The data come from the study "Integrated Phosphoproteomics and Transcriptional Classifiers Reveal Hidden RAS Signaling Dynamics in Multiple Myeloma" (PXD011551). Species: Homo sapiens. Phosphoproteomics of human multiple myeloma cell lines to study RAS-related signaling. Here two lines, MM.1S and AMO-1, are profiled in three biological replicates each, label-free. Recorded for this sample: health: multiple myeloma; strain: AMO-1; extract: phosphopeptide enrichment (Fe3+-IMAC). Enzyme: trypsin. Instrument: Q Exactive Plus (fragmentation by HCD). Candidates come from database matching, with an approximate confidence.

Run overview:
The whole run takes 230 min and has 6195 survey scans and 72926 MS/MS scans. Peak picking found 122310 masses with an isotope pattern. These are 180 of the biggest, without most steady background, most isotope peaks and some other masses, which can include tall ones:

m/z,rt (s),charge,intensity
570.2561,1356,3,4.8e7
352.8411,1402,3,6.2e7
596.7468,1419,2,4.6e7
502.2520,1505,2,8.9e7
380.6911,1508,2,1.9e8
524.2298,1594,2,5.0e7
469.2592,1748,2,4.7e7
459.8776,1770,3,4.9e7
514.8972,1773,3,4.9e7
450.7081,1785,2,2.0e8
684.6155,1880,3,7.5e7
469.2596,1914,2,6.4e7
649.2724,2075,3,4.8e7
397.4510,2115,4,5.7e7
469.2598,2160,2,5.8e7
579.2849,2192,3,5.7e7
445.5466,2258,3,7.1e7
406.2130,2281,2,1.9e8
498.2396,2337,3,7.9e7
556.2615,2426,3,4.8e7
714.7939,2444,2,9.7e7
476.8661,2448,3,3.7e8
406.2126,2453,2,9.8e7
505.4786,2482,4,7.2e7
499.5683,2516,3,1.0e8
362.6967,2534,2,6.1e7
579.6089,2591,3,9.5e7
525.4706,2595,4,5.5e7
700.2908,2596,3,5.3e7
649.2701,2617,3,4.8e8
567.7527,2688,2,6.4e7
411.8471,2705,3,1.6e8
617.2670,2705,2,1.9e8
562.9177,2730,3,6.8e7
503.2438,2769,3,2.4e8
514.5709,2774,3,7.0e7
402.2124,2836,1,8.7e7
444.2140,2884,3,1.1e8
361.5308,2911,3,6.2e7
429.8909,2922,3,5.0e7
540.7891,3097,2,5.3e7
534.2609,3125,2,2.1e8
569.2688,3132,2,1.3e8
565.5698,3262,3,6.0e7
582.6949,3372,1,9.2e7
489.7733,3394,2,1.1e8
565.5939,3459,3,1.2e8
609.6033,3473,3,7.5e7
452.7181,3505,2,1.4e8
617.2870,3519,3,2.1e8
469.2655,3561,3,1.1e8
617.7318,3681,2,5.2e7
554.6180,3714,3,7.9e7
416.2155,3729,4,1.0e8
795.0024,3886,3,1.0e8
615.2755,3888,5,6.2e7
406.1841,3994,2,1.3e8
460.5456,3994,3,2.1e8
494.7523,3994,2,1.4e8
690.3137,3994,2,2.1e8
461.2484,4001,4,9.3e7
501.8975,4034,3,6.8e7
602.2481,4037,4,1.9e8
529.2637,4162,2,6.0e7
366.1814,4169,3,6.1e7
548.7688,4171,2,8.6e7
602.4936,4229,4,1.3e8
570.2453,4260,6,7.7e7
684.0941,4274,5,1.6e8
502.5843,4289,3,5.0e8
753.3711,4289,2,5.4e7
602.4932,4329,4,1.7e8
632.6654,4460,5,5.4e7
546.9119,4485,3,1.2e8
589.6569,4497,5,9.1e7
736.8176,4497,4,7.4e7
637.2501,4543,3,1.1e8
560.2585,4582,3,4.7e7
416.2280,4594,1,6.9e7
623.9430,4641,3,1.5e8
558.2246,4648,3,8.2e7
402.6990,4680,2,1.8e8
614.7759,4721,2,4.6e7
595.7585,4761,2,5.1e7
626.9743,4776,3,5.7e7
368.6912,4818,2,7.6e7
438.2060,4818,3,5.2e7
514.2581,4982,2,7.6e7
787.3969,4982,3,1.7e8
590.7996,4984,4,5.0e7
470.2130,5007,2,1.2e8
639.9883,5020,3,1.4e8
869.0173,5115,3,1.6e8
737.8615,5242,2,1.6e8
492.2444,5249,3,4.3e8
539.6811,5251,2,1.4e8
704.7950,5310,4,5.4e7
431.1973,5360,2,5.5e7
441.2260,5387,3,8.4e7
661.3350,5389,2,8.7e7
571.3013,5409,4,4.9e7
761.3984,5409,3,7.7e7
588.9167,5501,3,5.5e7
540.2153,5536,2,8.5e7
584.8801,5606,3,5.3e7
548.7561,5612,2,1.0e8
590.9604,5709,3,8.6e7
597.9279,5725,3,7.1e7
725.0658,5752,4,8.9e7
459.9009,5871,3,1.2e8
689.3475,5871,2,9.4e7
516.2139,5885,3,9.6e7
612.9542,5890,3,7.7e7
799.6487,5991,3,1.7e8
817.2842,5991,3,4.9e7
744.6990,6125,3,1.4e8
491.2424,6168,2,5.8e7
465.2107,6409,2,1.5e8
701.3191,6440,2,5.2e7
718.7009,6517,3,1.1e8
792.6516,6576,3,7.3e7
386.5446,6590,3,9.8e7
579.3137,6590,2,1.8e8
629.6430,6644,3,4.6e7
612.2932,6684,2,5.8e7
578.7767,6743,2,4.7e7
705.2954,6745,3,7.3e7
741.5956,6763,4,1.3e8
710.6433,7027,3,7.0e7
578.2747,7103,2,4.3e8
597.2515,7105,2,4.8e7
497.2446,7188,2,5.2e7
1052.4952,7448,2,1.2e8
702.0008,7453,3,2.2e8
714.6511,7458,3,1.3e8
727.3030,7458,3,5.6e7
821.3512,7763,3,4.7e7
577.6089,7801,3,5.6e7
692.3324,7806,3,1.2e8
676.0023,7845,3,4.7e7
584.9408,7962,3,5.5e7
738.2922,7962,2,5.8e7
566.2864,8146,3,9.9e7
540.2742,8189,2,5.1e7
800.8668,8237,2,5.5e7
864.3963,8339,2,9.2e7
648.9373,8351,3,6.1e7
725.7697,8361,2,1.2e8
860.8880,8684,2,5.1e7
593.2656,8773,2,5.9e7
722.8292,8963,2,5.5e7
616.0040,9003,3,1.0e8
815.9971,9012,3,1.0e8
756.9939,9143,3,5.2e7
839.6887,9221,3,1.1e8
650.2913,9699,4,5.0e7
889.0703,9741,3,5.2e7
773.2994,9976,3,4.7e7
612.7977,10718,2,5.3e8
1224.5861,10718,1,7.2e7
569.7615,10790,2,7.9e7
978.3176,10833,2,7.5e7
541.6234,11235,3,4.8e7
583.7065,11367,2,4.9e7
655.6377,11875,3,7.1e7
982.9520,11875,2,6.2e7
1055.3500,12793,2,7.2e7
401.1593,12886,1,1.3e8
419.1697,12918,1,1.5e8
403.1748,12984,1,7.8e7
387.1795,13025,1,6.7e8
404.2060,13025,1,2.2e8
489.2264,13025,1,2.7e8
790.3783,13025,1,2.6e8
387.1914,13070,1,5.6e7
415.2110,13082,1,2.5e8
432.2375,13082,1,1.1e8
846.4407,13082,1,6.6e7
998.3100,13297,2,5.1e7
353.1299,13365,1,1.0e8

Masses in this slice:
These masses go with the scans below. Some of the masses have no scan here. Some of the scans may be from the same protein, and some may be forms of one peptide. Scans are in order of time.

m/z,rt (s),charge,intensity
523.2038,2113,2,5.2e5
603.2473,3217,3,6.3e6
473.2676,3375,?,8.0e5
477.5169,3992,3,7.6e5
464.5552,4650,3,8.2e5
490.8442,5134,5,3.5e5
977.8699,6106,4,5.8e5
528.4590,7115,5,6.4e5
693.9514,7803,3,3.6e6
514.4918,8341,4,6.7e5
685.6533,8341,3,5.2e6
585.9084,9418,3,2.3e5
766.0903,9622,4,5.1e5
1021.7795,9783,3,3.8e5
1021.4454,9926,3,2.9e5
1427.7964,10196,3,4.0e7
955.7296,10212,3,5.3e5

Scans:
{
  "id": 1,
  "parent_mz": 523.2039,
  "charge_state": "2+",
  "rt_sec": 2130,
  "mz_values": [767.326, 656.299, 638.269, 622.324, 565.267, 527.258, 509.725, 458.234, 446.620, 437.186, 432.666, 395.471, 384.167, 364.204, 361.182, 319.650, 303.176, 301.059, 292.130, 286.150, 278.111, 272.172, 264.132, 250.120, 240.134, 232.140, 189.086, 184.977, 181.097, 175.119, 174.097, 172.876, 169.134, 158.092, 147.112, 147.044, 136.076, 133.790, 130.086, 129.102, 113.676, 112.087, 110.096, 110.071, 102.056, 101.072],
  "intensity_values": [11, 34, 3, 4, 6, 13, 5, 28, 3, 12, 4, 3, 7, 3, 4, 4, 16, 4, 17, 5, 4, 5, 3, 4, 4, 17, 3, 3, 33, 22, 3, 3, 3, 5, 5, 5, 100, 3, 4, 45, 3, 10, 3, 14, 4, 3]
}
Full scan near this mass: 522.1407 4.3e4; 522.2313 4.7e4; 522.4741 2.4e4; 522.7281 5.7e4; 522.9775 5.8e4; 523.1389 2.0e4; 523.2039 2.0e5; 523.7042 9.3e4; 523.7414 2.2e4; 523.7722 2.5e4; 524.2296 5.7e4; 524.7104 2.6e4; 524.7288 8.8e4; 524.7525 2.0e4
Best match: YQES[Phospho]PEGR
Confidence: firm
Other possibilities: none found
Assigned peaks:
136.076: Imm-Y
656.299: y(6)-H3PO4
458.234: y(4)
175.119: y(1)
292.130: b(2)
232.140: y(2)
527.258: y(5)-H3PO4
112.087: Imm-R-NH3
158.092: y(1)-NH3
432.666: y(7)-H2O^2+
361.182: y(3)
102.056: Imm-E
264.132: a(2)
101.072: Imm-Q

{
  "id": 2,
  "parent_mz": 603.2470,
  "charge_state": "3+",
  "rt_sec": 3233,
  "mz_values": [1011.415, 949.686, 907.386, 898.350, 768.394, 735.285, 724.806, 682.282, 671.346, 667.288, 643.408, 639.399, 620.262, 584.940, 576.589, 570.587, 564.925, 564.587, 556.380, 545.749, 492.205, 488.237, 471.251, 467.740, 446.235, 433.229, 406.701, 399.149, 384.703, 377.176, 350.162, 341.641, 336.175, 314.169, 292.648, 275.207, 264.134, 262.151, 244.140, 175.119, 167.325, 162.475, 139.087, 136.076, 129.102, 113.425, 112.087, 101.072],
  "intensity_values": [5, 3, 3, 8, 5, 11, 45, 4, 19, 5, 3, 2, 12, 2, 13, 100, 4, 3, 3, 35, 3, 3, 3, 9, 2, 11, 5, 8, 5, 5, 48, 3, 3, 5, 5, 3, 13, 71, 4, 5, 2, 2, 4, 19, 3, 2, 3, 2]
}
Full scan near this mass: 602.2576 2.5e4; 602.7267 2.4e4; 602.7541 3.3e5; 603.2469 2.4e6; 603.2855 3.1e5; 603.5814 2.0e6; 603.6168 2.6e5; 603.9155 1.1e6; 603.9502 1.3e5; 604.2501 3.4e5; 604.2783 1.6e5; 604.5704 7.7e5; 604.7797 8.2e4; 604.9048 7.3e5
Best match: SRS[Phospho]RDDLYDQDDSR
Confidence: tentative
Other possibilities: S[Phospho]RSRDDLYDQDDSR [tentative]
Assigned peaks, assuming the first:
570.587: parent-H3PO4^3+
262.151: y(2)
350.162: b(6)-H3PO4^2+
724.806: b(12)-H3PO4^2+
545.749: b(9)-H3PO4^2+
136.076: Imm-Y
620.262: y(5)
735.285: y(6)
898.350: y(7)
399.149: b(6)^2+
175.119: y(1)
292.648: b(5)-H3PO4^2+
667.288: b(11)-H3PO4^2+
377.176: y(3)
406.701: b(7)-H3PO4^2+
244.140: b(2)
488.237: b(8)-H3PO4^2+
341.641: b(5)^2+
492.205: y(4)
112.087: Imm-R-NH3
101.072: Imm-Q

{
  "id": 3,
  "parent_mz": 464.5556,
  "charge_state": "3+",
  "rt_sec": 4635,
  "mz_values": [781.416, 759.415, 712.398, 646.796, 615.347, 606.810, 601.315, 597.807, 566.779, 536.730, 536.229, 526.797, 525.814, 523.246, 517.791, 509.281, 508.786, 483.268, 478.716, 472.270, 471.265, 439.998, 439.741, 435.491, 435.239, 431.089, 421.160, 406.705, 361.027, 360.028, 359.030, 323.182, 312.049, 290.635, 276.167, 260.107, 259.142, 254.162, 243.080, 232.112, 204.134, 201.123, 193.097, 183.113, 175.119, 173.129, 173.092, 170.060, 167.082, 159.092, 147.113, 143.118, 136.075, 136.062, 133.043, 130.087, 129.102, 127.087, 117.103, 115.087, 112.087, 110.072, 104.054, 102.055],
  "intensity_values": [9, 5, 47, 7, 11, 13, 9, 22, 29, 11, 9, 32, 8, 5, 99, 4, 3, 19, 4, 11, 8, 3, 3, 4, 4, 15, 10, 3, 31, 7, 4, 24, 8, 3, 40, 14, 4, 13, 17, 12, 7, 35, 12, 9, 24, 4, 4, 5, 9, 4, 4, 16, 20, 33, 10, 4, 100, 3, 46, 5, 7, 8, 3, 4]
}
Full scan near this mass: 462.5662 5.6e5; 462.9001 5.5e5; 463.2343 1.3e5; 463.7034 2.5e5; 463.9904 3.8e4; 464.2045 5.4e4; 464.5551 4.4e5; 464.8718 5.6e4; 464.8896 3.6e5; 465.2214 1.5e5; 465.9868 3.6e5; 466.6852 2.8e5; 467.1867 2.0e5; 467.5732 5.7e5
Best match: VC[Carbamidomethyl]PRS[Phospho]PPLETR
Confidence: firm
Other possibilities: none found
Assigned peaks:
517.791: y(9)-H3PO4^2+
712.398: y(6)
276.167: y(2)
566.779: y(9)^2+
175.119: y(1)
597.807: y(10)-H3PO4^2+
260.107: b(2)
232.112: a(2)
615.347: y(5)
421.160: int. PRS[Phospho]
133.043: Imm-C(cam)
781.416: y(7)-H3PO4
112.087: Imm-R-NH3
646.796: y(10)^2+
259.142: y(2)-NH3
102.055: Imm-E

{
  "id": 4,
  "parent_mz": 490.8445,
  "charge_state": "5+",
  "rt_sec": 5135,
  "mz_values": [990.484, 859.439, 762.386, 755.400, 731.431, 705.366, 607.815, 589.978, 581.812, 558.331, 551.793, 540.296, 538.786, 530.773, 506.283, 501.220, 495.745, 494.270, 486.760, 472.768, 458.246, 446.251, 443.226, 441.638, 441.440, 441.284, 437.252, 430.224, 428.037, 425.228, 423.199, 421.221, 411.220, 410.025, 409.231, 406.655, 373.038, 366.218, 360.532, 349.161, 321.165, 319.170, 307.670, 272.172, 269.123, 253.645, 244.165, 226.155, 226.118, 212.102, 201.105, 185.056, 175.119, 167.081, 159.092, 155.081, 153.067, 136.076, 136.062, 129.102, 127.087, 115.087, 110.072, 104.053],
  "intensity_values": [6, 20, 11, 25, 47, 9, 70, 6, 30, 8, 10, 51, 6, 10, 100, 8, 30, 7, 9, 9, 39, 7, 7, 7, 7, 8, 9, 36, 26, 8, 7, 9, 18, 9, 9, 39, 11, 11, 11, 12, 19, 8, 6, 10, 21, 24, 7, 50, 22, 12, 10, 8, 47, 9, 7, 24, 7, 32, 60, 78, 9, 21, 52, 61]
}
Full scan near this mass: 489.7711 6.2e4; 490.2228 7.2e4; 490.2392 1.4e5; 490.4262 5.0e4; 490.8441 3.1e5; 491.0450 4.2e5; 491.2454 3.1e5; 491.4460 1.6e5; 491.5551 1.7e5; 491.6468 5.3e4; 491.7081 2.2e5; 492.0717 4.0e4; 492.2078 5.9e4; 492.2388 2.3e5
Best match: MPGGPKPGGGPGLST[Phospho]PGGHPKPPHR
Confidence: good
Other possibilities: none found
Assigned peaks:
506.283: y(4)
104.053: Imm-M
110.072: Imm-H
540.296: y(10)^2+
731.431: y(6)
175.119: y(1)
495.745: b(12)^2+
581.812: y(11)-H3PO4^2+
253.645: y(4)^2+
269.123: int. PGGG
349.161: int. PGGH
212.102: int. PGG
360.532: y(10)^3+
366.218: y(6)^2+
201.105: a(2)
409.231: y(3)
437.252: int. PGGPK
494.270: int. PKPGGG
423.199: int. PGGGPG
990.484: b(12)

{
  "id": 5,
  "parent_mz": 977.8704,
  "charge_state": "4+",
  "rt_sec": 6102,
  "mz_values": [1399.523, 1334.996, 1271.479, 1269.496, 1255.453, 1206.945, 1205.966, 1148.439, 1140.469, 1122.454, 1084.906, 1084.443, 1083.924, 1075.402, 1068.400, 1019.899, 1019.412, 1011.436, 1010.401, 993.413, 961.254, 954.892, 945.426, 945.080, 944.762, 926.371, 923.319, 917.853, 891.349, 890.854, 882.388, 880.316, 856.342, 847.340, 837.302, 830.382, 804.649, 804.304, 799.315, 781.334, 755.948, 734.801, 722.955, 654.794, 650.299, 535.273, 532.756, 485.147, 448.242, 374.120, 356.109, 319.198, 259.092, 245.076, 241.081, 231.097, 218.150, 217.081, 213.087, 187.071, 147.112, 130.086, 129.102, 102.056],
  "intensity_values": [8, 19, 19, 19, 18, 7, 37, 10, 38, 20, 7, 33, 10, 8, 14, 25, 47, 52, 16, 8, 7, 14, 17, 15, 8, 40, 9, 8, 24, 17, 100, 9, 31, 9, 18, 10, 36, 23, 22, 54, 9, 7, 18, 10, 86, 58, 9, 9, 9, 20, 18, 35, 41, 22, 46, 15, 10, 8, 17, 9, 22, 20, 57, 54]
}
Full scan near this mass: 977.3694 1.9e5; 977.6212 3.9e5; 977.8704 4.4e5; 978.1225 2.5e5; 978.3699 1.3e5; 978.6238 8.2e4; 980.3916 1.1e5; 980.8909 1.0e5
Best match: KDAAC[Carbamidomethyl]QRPHEDC[Carbamidomethyl]ENS[Phospho]AGEEEDEEEETMDSETAK at M+2
Confidence: firm
Other possibilities: none found
Assigned peaks:
882.388: y(8)
650.299: y(6)
535.273: y(5)
129.102: y(1)-H2O
102.056: Imm-E
781.334: y(7)
1011.436: y(9)
1019.412: b(18)-H3PO4^2+
241.081: int. EE-H2O
259.092: int. EE
926.371: b(16)-H3PO4^2+
1140.469: y(10)
1205.966: b(21)-H3PO4^2+
319.198: y(3)
856.342: b(14)^2+
891.349: b(15)-H3PO4^2+ isotope
245.076: int. ED
147.112: y(1)
799.315: b(13)^2+
1122.454: y(10)-H2O
374.120: int. EED
130.086: y(1)-NH3
1269.496: y(11)
1334.996: b(23)-H3PO4^2+
356.109: int. EED-H2O
213.087: int. ET-H2O
890.854: b(15)-H3PO4^2+
231.097: int. ET
954.892: b(17)-H3PO4^2+
1068.400: b(18)^2+
654.794: b(11)^2+
1083.924: b(19)-H3PO4^2+
218.150: y(2)
830.382: b(7)
1148.439: b(20)-H3PO4^2+
448.242: y(4)
847.340: b(14)-H2O^2+
532.756: b(9)^2+
187.071: int. DA
1399.523: b(24)-H3PO4^2+
217.081: int. SE
993.413: y(9)-H2O
734.801: b(12)^2+

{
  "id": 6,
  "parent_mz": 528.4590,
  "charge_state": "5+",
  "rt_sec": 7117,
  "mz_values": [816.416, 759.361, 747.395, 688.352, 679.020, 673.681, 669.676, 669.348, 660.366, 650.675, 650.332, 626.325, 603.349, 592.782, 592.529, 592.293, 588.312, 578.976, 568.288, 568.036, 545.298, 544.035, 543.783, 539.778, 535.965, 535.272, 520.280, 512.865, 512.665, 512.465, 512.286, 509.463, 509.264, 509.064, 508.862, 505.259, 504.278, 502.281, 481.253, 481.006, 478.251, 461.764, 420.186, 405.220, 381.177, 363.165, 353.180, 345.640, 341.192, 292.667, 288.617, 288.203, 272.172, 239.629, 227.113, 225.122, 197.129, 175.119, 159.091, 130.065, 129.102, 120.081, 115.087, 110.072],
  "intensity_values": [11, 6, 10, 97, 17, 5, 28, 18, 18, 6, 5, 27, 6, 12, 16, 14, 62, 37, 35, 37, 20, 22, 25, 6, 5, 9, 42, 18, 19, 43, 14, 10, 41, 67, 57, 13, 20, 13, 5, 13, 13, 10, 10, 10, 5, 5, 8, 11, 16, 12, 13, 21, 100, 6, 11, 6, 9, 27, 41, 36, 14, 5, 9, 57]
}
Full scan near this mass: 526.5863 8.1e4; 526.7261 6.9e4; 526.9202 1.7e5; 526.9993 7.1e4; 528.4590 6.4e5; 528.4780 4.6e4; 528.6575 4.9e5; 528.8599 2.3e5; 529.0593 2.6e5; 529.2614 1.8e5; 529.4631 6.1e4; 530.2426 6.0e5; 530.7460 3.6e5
Best match: SRPSRGPALTPIRDEEWGGHS[Phospho]PR
Confidence: firm
Other possibilities: none found
Assigned peaks:
272.172: y(2)
688.352: b(19)^3+
509.064: parent-H3PO4^5+ isotope
588.312: b(16)^3+
508.862: parent-H3PO4^5+
110.072: Imm-H
509.264: parent-H3PO4^5+ 2nd isotope
159.091: Imm-W
175.119: y(1)
545.298: b(15)^3+
669.348: b(18)^3+
341.192: b(3)
512.286: b(10)^2+
592.293: y(6)-H3PO4
288.617: y(4)^2+
502.281: b(14)^3+
478.251: y(4)-H3PO4
292.667: b(5)^2+
345.640: y(6)^2+
227.113: b(2)-NH3
509.463: parent-H3PO4^5+ 3rd isotope
405.220: b(8)^2+
461.764: b(9)^2+
535.272: y(5)-H3PO4
759.361: y(13)-H3PO4^2+
239.629: y(4)-H3PO4^2+
650.332: b(17)^3+

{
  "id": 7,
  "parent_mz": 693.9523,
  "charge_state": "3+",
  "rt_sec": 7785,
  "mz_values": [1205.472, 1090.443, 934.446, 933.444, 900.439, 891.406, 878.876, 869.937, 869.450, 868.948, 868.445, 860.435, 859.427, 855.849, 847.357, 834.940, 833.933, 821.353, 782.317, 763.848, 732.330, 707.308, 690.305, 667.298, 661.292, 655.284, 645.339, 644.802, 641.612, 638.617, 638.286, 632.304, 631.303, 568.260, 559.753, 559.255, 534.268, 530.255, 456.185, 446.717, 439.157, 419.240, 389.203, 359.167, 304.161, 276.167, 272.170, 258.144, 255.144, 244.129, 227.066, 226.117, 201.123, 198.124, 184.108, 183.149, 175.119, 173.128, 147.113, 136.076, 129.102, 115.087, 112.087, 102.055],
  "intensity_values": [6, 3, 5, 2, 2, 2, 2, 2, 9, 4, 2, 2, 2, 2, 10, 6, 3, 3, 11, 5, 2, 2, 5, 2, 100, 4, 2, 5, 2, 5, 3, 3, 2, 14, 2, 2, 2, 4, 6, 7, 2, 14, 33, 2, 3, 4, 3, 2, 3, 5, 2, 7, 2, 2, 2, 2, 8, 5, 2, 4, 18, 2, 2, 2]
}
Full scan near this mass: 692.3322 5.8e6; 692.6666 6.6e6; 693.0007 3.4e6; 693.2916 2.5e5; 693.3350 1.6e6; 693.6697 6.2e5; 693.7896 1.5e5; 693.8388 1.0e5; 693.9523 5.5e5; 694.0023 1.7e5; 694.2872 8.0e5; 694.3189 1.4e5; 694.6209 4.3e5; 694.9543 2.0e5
Best match: S[Phospho]RDDLYDQDDSRDFPR
Confidence: firm
Other possibilities: none found
Assigned peaks:
661.292: parent-H3PO4^3+
389.203: y(6)^2+
568.260: y(9)^2+
419.240: y(3)
782.317: b(13)-H3PO4^2+
847.357: b(7)-H3PO4
175.119: y(1)
446.717: y(7)^2+
456.185: b(4)-H3PO4
1205.472: b(10)-H3PO4
638.617: y(15)^3+ isotope
763.848: y(12)^2+
136.076: Imm-Y
255.144: y(2)-NH3
638.286: y(15)^3+
821.353: y(13)^2+
272.170: y(2)
1090.443: b(9)-H3PO4
559.753: y(9)-H2O^2+ isotope
559.255: y(9)-H2O^2+
359.167: int. DSR
878.876: y(14)^2+
707.308: y(11)^2+
732.330: b(6)-H3PO4
855.849: b(14)-H3PO4^2+
534.268: y(4)
112.087: Imm-R-NH3

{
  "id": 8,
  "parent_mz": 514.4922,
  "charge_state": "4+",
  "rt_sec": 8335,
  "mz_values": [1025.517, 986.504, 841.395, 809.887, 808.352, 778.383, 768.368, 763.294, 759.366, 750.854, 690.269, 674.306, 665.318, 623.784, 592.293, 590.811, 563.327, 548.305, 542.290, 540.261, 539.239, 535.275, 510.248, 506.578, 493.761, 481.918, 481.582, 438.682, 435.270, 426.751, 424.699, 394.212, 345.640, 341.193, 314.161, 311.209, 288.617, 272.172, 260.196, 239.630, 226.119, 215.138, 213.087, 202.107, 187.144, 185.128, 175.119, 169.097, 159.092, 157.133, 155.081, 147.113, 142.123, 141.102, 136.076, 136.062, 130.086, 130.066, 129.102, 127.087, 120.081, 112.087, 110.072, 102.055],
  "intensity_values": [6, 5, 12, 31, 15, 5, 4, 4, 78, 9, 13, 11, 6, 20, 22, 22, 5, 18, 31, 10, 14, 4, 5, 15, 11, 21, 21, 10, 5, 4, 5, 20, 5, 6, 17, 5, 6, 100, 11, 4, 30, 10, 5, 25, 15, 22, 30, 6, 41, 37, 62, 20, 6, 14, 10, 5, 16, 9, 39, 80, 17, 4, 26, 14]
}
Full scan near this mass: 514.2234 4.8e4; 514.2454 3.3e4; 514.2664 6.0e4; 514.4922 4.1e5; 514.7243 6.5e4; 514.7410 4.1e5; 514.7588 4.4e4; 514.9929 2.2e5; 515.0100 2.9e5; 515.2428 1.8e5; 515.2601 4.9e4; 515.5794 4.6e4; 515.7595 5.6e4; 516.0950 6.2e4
Against scan 6, the neutral mass is about 583.32 Da lighter. Shared peaks include scan 6's y(1), y(2), y(4)^2+ and y(6)^2+.
Best match: GPALTPIRDEEWGGHS[Phospho]PR
Confidence: firm
Other possibilities: none found
Assigned peaks:
272.172: y(2)
127.087: a(2)
759.366: y(13)-H3PO4^2+
155.081: b(2)
159.092: Imm-W
157.133: int. AL-CO
809.887: y(14)-H3PO4^2+
226.119: b(3)
175.119: y(1)
110.072: Imm-H
185.128: int. AL
592.293: y(6)-H3PO4
187.144: int. LT-CO
808.352: y(13)^2+
539.239: y(13)^3+
141.102: int. PA-CO
102.055: Imm-E
690.269: y(6)
215.138: int. LT
438.682: y(7)^2+
341.193: y(3)-H3PO4
288.617: y(4)^2+
169.097: int. PA
778.383: y(7)-H3PO4
345.640: y(6)^2+
535.275: y(5)-H3PO4
112.087: Imm-R-NH3
239.630: y(4)-H3PO4^2+

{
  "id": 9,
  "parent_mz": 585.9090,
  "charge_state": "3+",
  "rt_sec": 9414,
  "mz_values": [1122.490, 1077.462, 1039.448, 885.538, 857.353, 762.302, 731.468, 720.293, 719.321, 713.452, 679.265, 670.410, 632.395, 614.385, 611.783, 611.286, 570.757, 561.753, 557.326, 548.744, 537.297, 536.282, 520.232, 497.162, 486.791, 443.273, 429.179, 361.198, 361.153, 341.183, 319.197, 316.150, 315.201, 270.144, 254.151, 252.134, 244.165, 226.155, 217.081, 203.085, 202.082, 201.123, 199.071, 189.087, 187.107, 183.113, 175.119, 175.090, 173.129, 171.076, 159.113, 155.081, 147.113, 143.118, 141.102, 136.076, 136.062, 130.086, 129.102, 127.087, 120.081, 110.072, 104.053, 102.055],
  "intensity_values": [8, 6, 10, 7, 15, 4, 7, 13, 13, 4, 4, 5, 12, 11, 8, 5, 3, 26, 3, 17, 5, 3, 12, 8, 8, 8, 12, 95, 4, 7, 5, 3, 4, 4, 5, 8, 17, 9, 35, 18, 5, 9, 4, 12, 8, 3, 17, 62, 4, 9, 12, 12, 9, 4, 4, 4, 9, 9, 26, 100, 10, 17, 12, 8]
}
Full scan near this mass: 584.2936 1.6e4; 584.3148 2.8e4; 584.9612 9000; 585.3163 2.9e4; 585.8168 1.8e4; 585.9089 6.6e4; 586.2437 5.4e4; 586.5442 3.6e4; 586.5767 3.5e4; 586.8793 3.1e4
Best match: AMSEVTS[Phospho]LHEDDWR
Confidence: good
Other possibilities: none found
Assigned peaks:
361.198: y(2)
175.090: a(2)
203.085: b(2)
175.119: y(1)
110.072: Imm-H
857.353: y(6)
720.293: y(5)
104.053: Imm-M
520.232: y(8)-H3PO4^2+
429.179: y(6)^2+
497.162: int. EVTS[Phospho]
102.055: Imm-E
316.150: int. SEV
570.757: y(9)-H3PO4^2+

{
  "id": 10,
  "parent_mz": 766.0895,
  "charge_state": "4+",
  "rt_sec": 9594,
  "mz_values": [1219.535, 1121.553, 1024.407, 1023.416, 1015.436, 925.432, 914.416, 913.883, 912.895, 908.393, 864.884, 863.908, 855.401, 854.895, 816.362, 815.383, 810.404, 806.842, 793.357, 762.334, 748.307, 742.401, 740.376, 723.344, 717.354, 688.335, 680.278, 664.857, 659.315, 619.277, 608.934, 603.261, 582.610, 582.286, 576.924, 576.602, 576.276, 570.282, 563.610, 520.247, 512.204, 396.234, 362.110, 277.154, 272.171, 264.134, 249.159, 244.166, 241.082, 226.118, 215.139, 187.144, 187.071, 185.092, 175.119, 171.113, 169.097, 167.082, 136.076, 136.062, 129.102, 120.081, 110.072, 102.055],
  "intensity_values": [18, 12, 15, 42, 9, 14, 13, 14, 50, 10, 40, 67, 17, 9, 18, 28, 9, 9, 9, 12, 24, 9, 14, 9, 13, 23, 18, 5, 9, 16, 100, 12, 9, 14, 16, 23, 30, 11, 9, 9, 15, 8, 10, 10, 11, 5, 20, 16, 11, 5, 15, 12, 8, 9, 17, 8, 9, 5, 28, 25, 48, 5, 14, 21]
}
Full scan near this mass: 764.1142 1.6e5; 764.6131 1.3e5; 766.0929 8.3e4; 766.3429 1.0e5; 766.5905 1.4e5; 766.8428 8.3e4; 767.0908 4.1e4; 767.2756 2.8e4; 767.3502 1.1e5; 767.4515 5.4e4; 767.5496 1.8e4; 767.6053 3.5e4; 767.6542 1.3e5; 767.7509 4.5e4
Best match: ARS[Phospho]VDALDDLTPPSTAESGSRS[Phospho]PTSNGGR
Confidence: speculative
Other possibilities: ARS[Phospho]VDALDDLTPPSTAES[Phospho]GSRSPTSNGGR [speculative]; ARS[Phospho]VDALDDLTPPST[Phospho]AESGSRSPTSNGGR [speculative]; ARS[Phospho]VDALDDLTPPSTAESGS[Phospho]RSPTSNGGR [speculative]
Assigned peaks, assuming the first:
608.934: y(18)^3+
863.908: y(18)-H3PO4^2+
912.895: y(18)^2+
1023.416: b(9)
815.383: y(17)-H3PO4^2+
688.335: y(7)
102.055: Imm-E
680.278: b(6)
1219.535: b(11)-H2O
175.119: y(1)
619.277: b(11)^2+
512.204: b(9)^2+
215.139: int. LT
925.432: b(9)-H3PO4
187.144: int. LT-CO
570.282: b(11)-H3PO4^2+
908.393: b(8)
793.357: b(7)
810.404: b(8)-H3PO4
185.092: int. PS
723.344: y(15)-H3PO4^2+
806.842: y(16)-H2O^2+
396.234: b(4)-H3PO4
187.071: int. DA
167.082: int. PS-H2O

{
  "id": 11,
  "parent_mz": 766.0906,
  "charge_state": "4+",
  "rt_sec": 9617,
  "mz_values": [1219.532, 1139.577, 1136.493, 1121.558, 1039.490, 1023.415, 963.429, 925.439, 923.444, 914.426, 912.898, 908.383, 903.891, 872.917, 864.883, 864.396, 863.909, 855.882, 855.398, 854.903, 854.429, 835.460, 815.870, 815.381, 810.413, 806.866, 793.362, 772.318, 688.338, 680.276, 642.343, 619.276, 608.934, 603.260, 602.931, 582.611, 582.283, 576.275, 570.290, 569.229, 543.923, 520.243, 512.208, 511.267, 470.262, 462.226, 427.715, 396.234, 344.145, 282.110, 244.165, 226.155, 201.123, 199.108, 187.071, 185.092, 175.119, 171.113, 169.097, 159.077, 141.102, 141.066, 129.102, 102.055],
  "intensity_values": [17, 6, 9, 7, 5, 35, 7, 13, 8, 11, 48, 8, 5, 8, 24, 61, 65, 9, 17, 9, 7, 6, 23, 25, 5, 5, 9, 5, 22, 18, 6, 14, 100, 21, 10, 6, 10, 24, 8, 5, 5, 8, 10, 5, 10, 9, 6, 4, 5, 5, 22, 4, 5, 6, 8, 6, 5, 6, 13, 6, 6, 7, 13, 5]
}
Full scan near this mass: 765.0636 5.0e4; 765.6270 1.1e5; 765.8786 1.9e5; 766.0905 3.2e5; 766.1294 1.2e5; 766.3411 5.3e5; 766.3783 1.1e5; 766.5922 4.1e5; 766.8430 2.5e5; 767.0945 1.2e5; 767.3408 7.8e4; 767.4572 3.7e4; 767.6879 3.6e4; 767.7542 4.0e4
Best match: ARS[Phospho]VDALDDLTPPSTAESGSRS[Phospho]PTSNGGR
Confidence: speculative
Other possibilities: ARS[Phospho]VDALDDLTPPSTAES[Phospho]GSRSPTSNGGR [speculative]; ARS[Phospho]VDALDDLTPPST[Phospho]AESGSRSPTSNGGR [speculative]; ARS[Phospho]VDALDDLTPPS[Phospho]TAESGSRSPTSNGGR [speculative]
Assigned peaks, assuming the first:
608.934: y(18)^3+
863.909: y(18)-H3PO4^2+
912.898: y(18)^2+
1023.415: b(9)
815.381: y(17)-H3PO4^2+
688.338: y(7)
680.276: b(6)
1219.532: b(11)-H2O
619.276: b(11)^2+
925.439: b(9)-H3PO4
914.426: y(19)-H3PO4^2+
512.208: b(9)^2+
793.362: b(7)
1136.493: b(10)
908.383: b(8)
187.071: int. DA
570.290: b(11)-H3PO4^2+
963.429: y(19)^2+
159.077: int. DA-CO
199.108: int. TP
185.092: int. PS
171.113: int. TP-CO
1139.577: b(11)-H3PO4
903.891: y(18)-H2O^2+
175.119: y(1)
511.267: b(5)-H3PO4
810.413: b(8)-H3PO4
344.145: int. LDD
102.055: Imm-E
396.234: b(4)-H3PO4

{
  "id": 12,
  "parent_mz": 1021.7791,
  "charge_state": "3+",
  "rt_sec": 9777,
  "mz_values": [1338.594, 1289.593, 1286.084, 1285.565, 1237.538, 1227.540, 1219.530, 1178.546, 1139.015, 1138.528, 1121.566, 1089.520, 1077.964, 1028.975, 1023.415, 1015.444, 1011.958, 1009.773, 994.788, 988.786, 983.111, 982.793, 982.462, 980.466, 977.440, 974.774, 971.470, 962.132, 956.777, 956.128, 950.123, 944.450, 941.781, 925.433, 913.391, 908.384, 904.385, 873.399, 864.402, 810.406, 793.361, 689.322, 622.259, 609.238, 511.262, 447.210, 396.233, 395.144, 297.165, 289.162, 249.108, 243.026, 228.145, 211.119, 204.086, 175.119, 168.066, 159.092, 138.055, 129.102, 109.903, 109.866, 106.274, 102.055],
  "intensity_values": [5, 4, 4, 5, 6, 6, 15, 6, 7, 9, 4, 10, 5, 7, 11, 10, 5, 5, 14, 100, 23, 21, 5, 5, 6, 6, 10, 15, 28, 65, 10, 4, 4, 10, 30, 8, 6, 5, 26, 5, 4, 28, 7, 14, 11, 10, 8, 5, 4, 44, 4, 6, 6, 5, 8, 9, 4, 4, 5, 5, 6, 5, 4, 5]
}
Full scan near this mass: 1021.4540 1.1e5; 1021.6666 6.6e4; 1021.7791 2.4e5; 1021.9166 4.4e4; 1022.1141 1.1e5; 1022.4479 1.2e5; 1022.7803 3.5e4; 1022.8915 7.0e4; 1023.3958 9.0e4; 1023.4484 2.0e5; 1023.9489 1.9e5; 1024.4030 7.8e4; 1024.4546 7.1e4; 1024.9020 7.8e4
Best match: ARS[Phospho]VDALDDLTPPS[Phospho]TAESGSRSPTSN[Deamidated]GGR at M+1
Confidence: good
Other possibilities: none found
Assigned peaks:
988.786: parent-H3PO4^3+
289.162: y(3)
913.391: y(18)^2+
689.322: y(7)
864.402: y(18)-H3PO4^2+
1219.530: b(11)-H2O
609.238: b(5)
1023.415: b(9)
511.262: b(5)-H3PO4
925.433: b(9)-H3PO4
1015.444: parent-H2O^3+
971.470: y(20)-H3PO4^2+
175.119: y(1)
396.233: b(4)-H3PO4
908.384: b(8)
1028.975: y(21)-H3PO4^2+
904.385: y(18)-H2O^2+
1178.546: y(24)-H3PO4^2+
1227.540: y(24)^2+
228.145: b(2)
1237.538: b(11)
211.119: b(2)-NH3
810.406: b(8)-H3PO4
1077.964: y(21)^2+
1338.594: b(26)-H3PO4^2+
102.055: Imm-E
395.144: b(3)
793.361: b(7)
297.165: b(3)-H3PO4

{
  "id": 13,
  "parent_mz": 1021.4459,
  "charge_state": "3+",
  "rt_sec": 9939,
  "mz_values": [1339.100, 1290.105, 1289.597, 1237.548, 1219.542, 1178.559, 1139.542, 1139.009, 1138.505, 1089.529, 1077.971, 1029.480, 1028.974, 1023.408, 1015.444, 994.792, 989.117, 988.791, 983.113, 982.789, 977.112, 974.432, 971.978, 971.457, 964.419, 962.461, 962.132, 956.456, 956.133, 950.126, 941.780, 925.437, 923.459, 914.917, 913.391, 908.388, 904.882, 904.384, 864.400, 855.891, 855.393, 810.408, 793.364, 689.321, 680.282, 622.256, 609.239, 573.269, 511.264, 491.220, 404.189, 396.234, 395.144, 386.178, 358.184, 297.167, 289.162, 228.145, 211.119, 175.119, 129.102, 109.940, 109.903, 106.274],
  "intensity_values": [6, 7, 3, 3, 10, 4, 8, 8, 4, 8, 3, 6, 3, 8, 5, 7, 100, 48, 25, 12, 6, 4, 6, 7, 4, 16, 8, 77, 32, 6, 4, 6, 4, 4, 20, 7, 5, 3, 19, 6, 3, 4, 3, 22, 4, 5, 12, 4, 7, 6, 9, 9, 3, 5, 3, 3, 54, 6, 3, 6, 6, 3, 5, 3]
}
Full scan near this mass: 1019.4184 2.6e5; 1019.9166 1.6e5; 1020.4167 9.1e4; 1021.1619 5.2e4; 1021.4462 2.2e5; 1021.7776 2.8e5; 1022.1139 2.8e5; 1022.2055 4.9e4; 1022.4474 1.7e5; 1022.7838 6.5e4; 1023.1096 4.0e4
Best match: ARS[Phospho]VDALDDLTPPSTAESGSRS[Phospho]PTSN[Deamidated]GGR
Confidence: good
Other possibilities: none found
Assigned peaks:
989.117: parent-H3PO4^3+ isotope
289.162: y(3)
988.791: parent-H3PO4^3+
689.321: y(7)
913.391: y(18)^2+
864.400: y(18)-H3PO4^2+
609.239: b(5)
1219.542: b(11)-H2O
404.189: y(4)
396.234: b(4)-H3PO4
1023.408: b(9)
1139.009: b(22)-H3PO4^2+ isotope
511.264: b(5)-H3PO4
908.388: b(8)
971.457: y(20)-H3PO4^2+
228.145: b(2)
175.119: y(1)
1029.480: y(21)-H3PO4^2+ isotope
925.437: b(9)-H3PO4
491.220: y(5)
904.882: y(18)-NH3^2+
386.178: y(4)-H2O
622.256: y(12)^2+
1015.444: parent-H2O^3+
1178.559: y(24)-H3PO4^2+
810.408: b(8)-H3PO4
914.917: y(19)-H3PO4^2+
573.269: y(12)-H3PO4^2+
1138.505: b(22)-H3PO4^2+
680.282: b(6)
211.119: b(2)-NH3
297.167: b(3)-H3PO4
395.144: b(3)
793.364: b(7)
1077.971: y(21)^2+
1237.548: b(11)
904.384: y(18)-H2O^2+
1028.974: y(21)-H3PO4^2+

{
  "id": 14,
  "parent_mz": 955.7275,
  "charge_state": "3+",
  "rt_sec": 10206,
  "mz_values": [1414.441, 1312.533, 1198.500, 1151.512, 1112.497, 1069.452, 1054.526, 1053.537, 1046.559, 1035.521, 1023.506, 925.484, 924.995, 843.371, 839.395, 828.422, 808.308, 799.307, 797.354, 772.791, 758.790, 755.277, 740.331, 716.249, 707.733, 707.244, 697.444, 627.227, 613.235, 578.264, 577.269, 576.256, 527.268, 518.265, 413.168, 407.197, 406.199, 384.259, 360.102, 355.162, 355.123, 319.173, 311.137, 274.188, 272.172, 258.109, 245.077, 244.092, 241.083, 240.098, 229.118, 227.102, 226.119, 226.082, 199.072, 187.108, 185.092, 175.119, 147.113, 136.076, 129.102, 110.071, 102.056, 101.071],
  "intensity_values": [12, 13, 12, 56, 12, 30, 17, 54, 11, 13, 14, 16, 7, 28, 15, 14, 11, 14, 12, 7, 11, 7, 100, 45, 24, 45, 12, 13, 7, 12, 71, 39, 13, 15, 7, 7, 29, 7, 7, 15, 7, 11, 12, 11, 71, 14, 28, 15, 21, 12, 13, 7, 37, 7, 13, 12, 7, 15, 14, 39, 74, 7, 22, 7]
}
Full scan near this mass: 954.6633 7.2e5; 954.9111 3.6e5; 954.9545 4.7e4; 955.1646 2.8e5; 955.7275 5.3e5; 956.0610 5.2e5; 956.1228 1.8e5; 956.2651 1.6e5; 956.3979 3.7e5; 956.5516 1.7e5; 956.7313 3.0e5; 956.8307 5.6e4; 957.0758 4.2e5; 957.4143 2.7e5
Best match: QENSNAC[Carbamidomethyl]HEMDDIAVPQEALSSS[Phospho]PR
Confidence: tentative
Other possibilities: QENSNAC[Carbamidomethyl]HEMDDIAVPQEALS[Phospho]SSPR [speculative]; QENSNAC[Carbamidomethyl]HEMDDIAVPQEALSS[Phospho]SPR [speculative]
Assigned peaks, assuming the first:
272.172: y(2)
1151.512: y(10)
1053.537: y(10)-H3PO4
716.249: b(12)^2+
707.244: b(12)-H2O^2+
576.256: y(10)^2+
707.733: b(12)-NH3^2+
102.056: Imm-E
241.083: b(2)-NH3
175.119: y(1)
355.162: int. PQE
828.422: y(8)-H3PO4
799.307: b(14)-H2O^2+
258.109: b(2)
527.268: y(10)-H3PO4^2+
797.354: y(7)
240.098: b(2)-H2O
808.308: b(14)^2+
110.071: Imm-H
355.123: b(3)-NH3
101.071: a(1)
613.235: y(5)
772.791: b(13)^2+

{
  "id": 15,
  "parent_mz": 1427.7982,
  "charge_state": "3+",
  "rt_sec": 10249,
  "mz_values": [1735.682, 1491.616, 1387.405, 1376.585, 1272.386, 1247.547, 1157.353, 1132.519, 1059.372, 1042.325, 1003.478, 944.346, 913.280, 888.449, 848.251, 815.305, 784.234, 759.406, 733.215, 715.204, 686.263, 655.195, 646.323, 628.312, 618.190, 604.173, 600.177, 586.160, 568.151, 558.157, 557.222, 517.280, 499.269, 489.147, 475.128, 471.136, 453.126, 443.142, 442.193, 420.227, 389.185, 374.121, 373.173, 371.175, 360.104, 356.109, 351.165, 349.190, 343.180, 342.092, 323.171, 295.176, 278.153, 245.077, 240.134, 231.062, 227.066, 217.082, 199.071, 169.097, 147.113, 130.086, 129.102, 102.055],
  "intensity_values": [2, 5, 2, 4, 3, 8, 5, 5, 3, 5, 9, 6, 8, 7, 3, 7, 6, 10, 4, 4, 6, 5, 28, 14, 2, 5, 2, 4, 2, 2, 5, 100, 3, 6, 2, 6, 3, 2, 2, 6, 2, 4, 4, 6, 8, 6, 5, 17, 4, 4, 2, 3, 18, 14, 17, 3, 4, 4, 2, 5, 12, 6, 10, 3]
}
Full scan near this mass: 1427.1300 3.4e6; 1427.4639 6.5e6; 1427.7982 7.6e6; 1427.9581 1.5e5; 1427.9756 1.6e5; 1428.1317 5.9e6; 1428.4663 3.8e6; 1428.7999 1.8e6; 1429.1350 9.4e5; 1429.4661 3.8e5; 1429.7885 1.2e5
Best match: unidentified

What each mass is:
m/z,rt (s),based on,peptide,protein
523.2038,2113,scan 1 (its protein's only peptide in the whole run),YQES[Phospho]PEGR,SP140 (rests on one peptide)
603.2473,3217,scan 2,SRS[Phospho]RDDLYDQDDSR (site uncertain),LSR
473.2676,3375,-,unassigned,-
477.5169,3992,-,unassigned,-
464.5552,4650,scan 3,VC[Carbamidomethyl]PRS[Phospho]PPLETR,BACH2
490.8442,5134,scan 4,MPGGPKPGGGPGLST[Phospho]PGGHPKPPHR,SFPQ
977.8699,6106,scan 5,KDAAC[Carbamidomethyl]QRPHEDC[Carbamidomethyl]ENS[Phospho]AGEEEDEEEETMDSETAK at M+2,BACH2
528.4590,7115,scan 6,SRPSRGPALTPIRDEEWGGHS[Phospho]PR,LSR
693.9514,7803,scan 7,S[Phospho]RDDLYDQDDSRDFPR,LSR
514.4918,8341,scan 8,GPALTPIRDEEWGGHS[Phospho]PR,LSR
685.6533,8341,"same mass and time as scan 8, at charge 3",GPALTPIRDEEWGGHS[Phospho]PR,LSR
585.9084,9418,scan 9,AMSEVTS[Phospho]LHEDDWR,LSR
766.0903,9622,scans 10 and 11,ARS[Phospho]VDALDDLTPPSTAESGSRS[Phospho]PTSNGGR (site uncertain),LSR
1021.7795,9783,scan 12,ARS[Phospho]VDALDDLTPPS[Phospho]TAESGSRSPTSN[Deamidated]GGR at M+1,LSR
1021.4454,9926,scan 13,ARS[Phospho]VDALDDLTPPSTAESGSRS[Phospho]PTSN[Deamidated]GGR,LSR
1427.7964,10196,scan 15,unassigned,-
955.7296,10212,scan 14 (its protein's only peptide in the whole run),QENSNAC[Carbamidomethyl]HEMDDIAVPQEALSSS[Phospho]PR (site uncertain),SP140 (rests on one peptide)

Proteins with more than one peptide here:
- Scans 1 and 14: 2 peptides of Nuclear body protein SP140 (SP140, Q13342). These scans cover residues 163-187 and 288-295 of its 867 residues.
- Scans 2, 6, 7, 8, 9, 10, 12 and 13: 6 peptides of Lipolysis-stimulated lipoprotein receptor (LSR, Q86X29). These scans cover residues 430-466, 491-519 and 528-545 of its 649 residues. Scan 11 may belong here too.
- Scans 3 and 5: 2 peptides of Transcription regulator protein BACH2 (BACH2, Q9BYV9). These scans cover residues 145-177 and 506-516 of its 841 residues.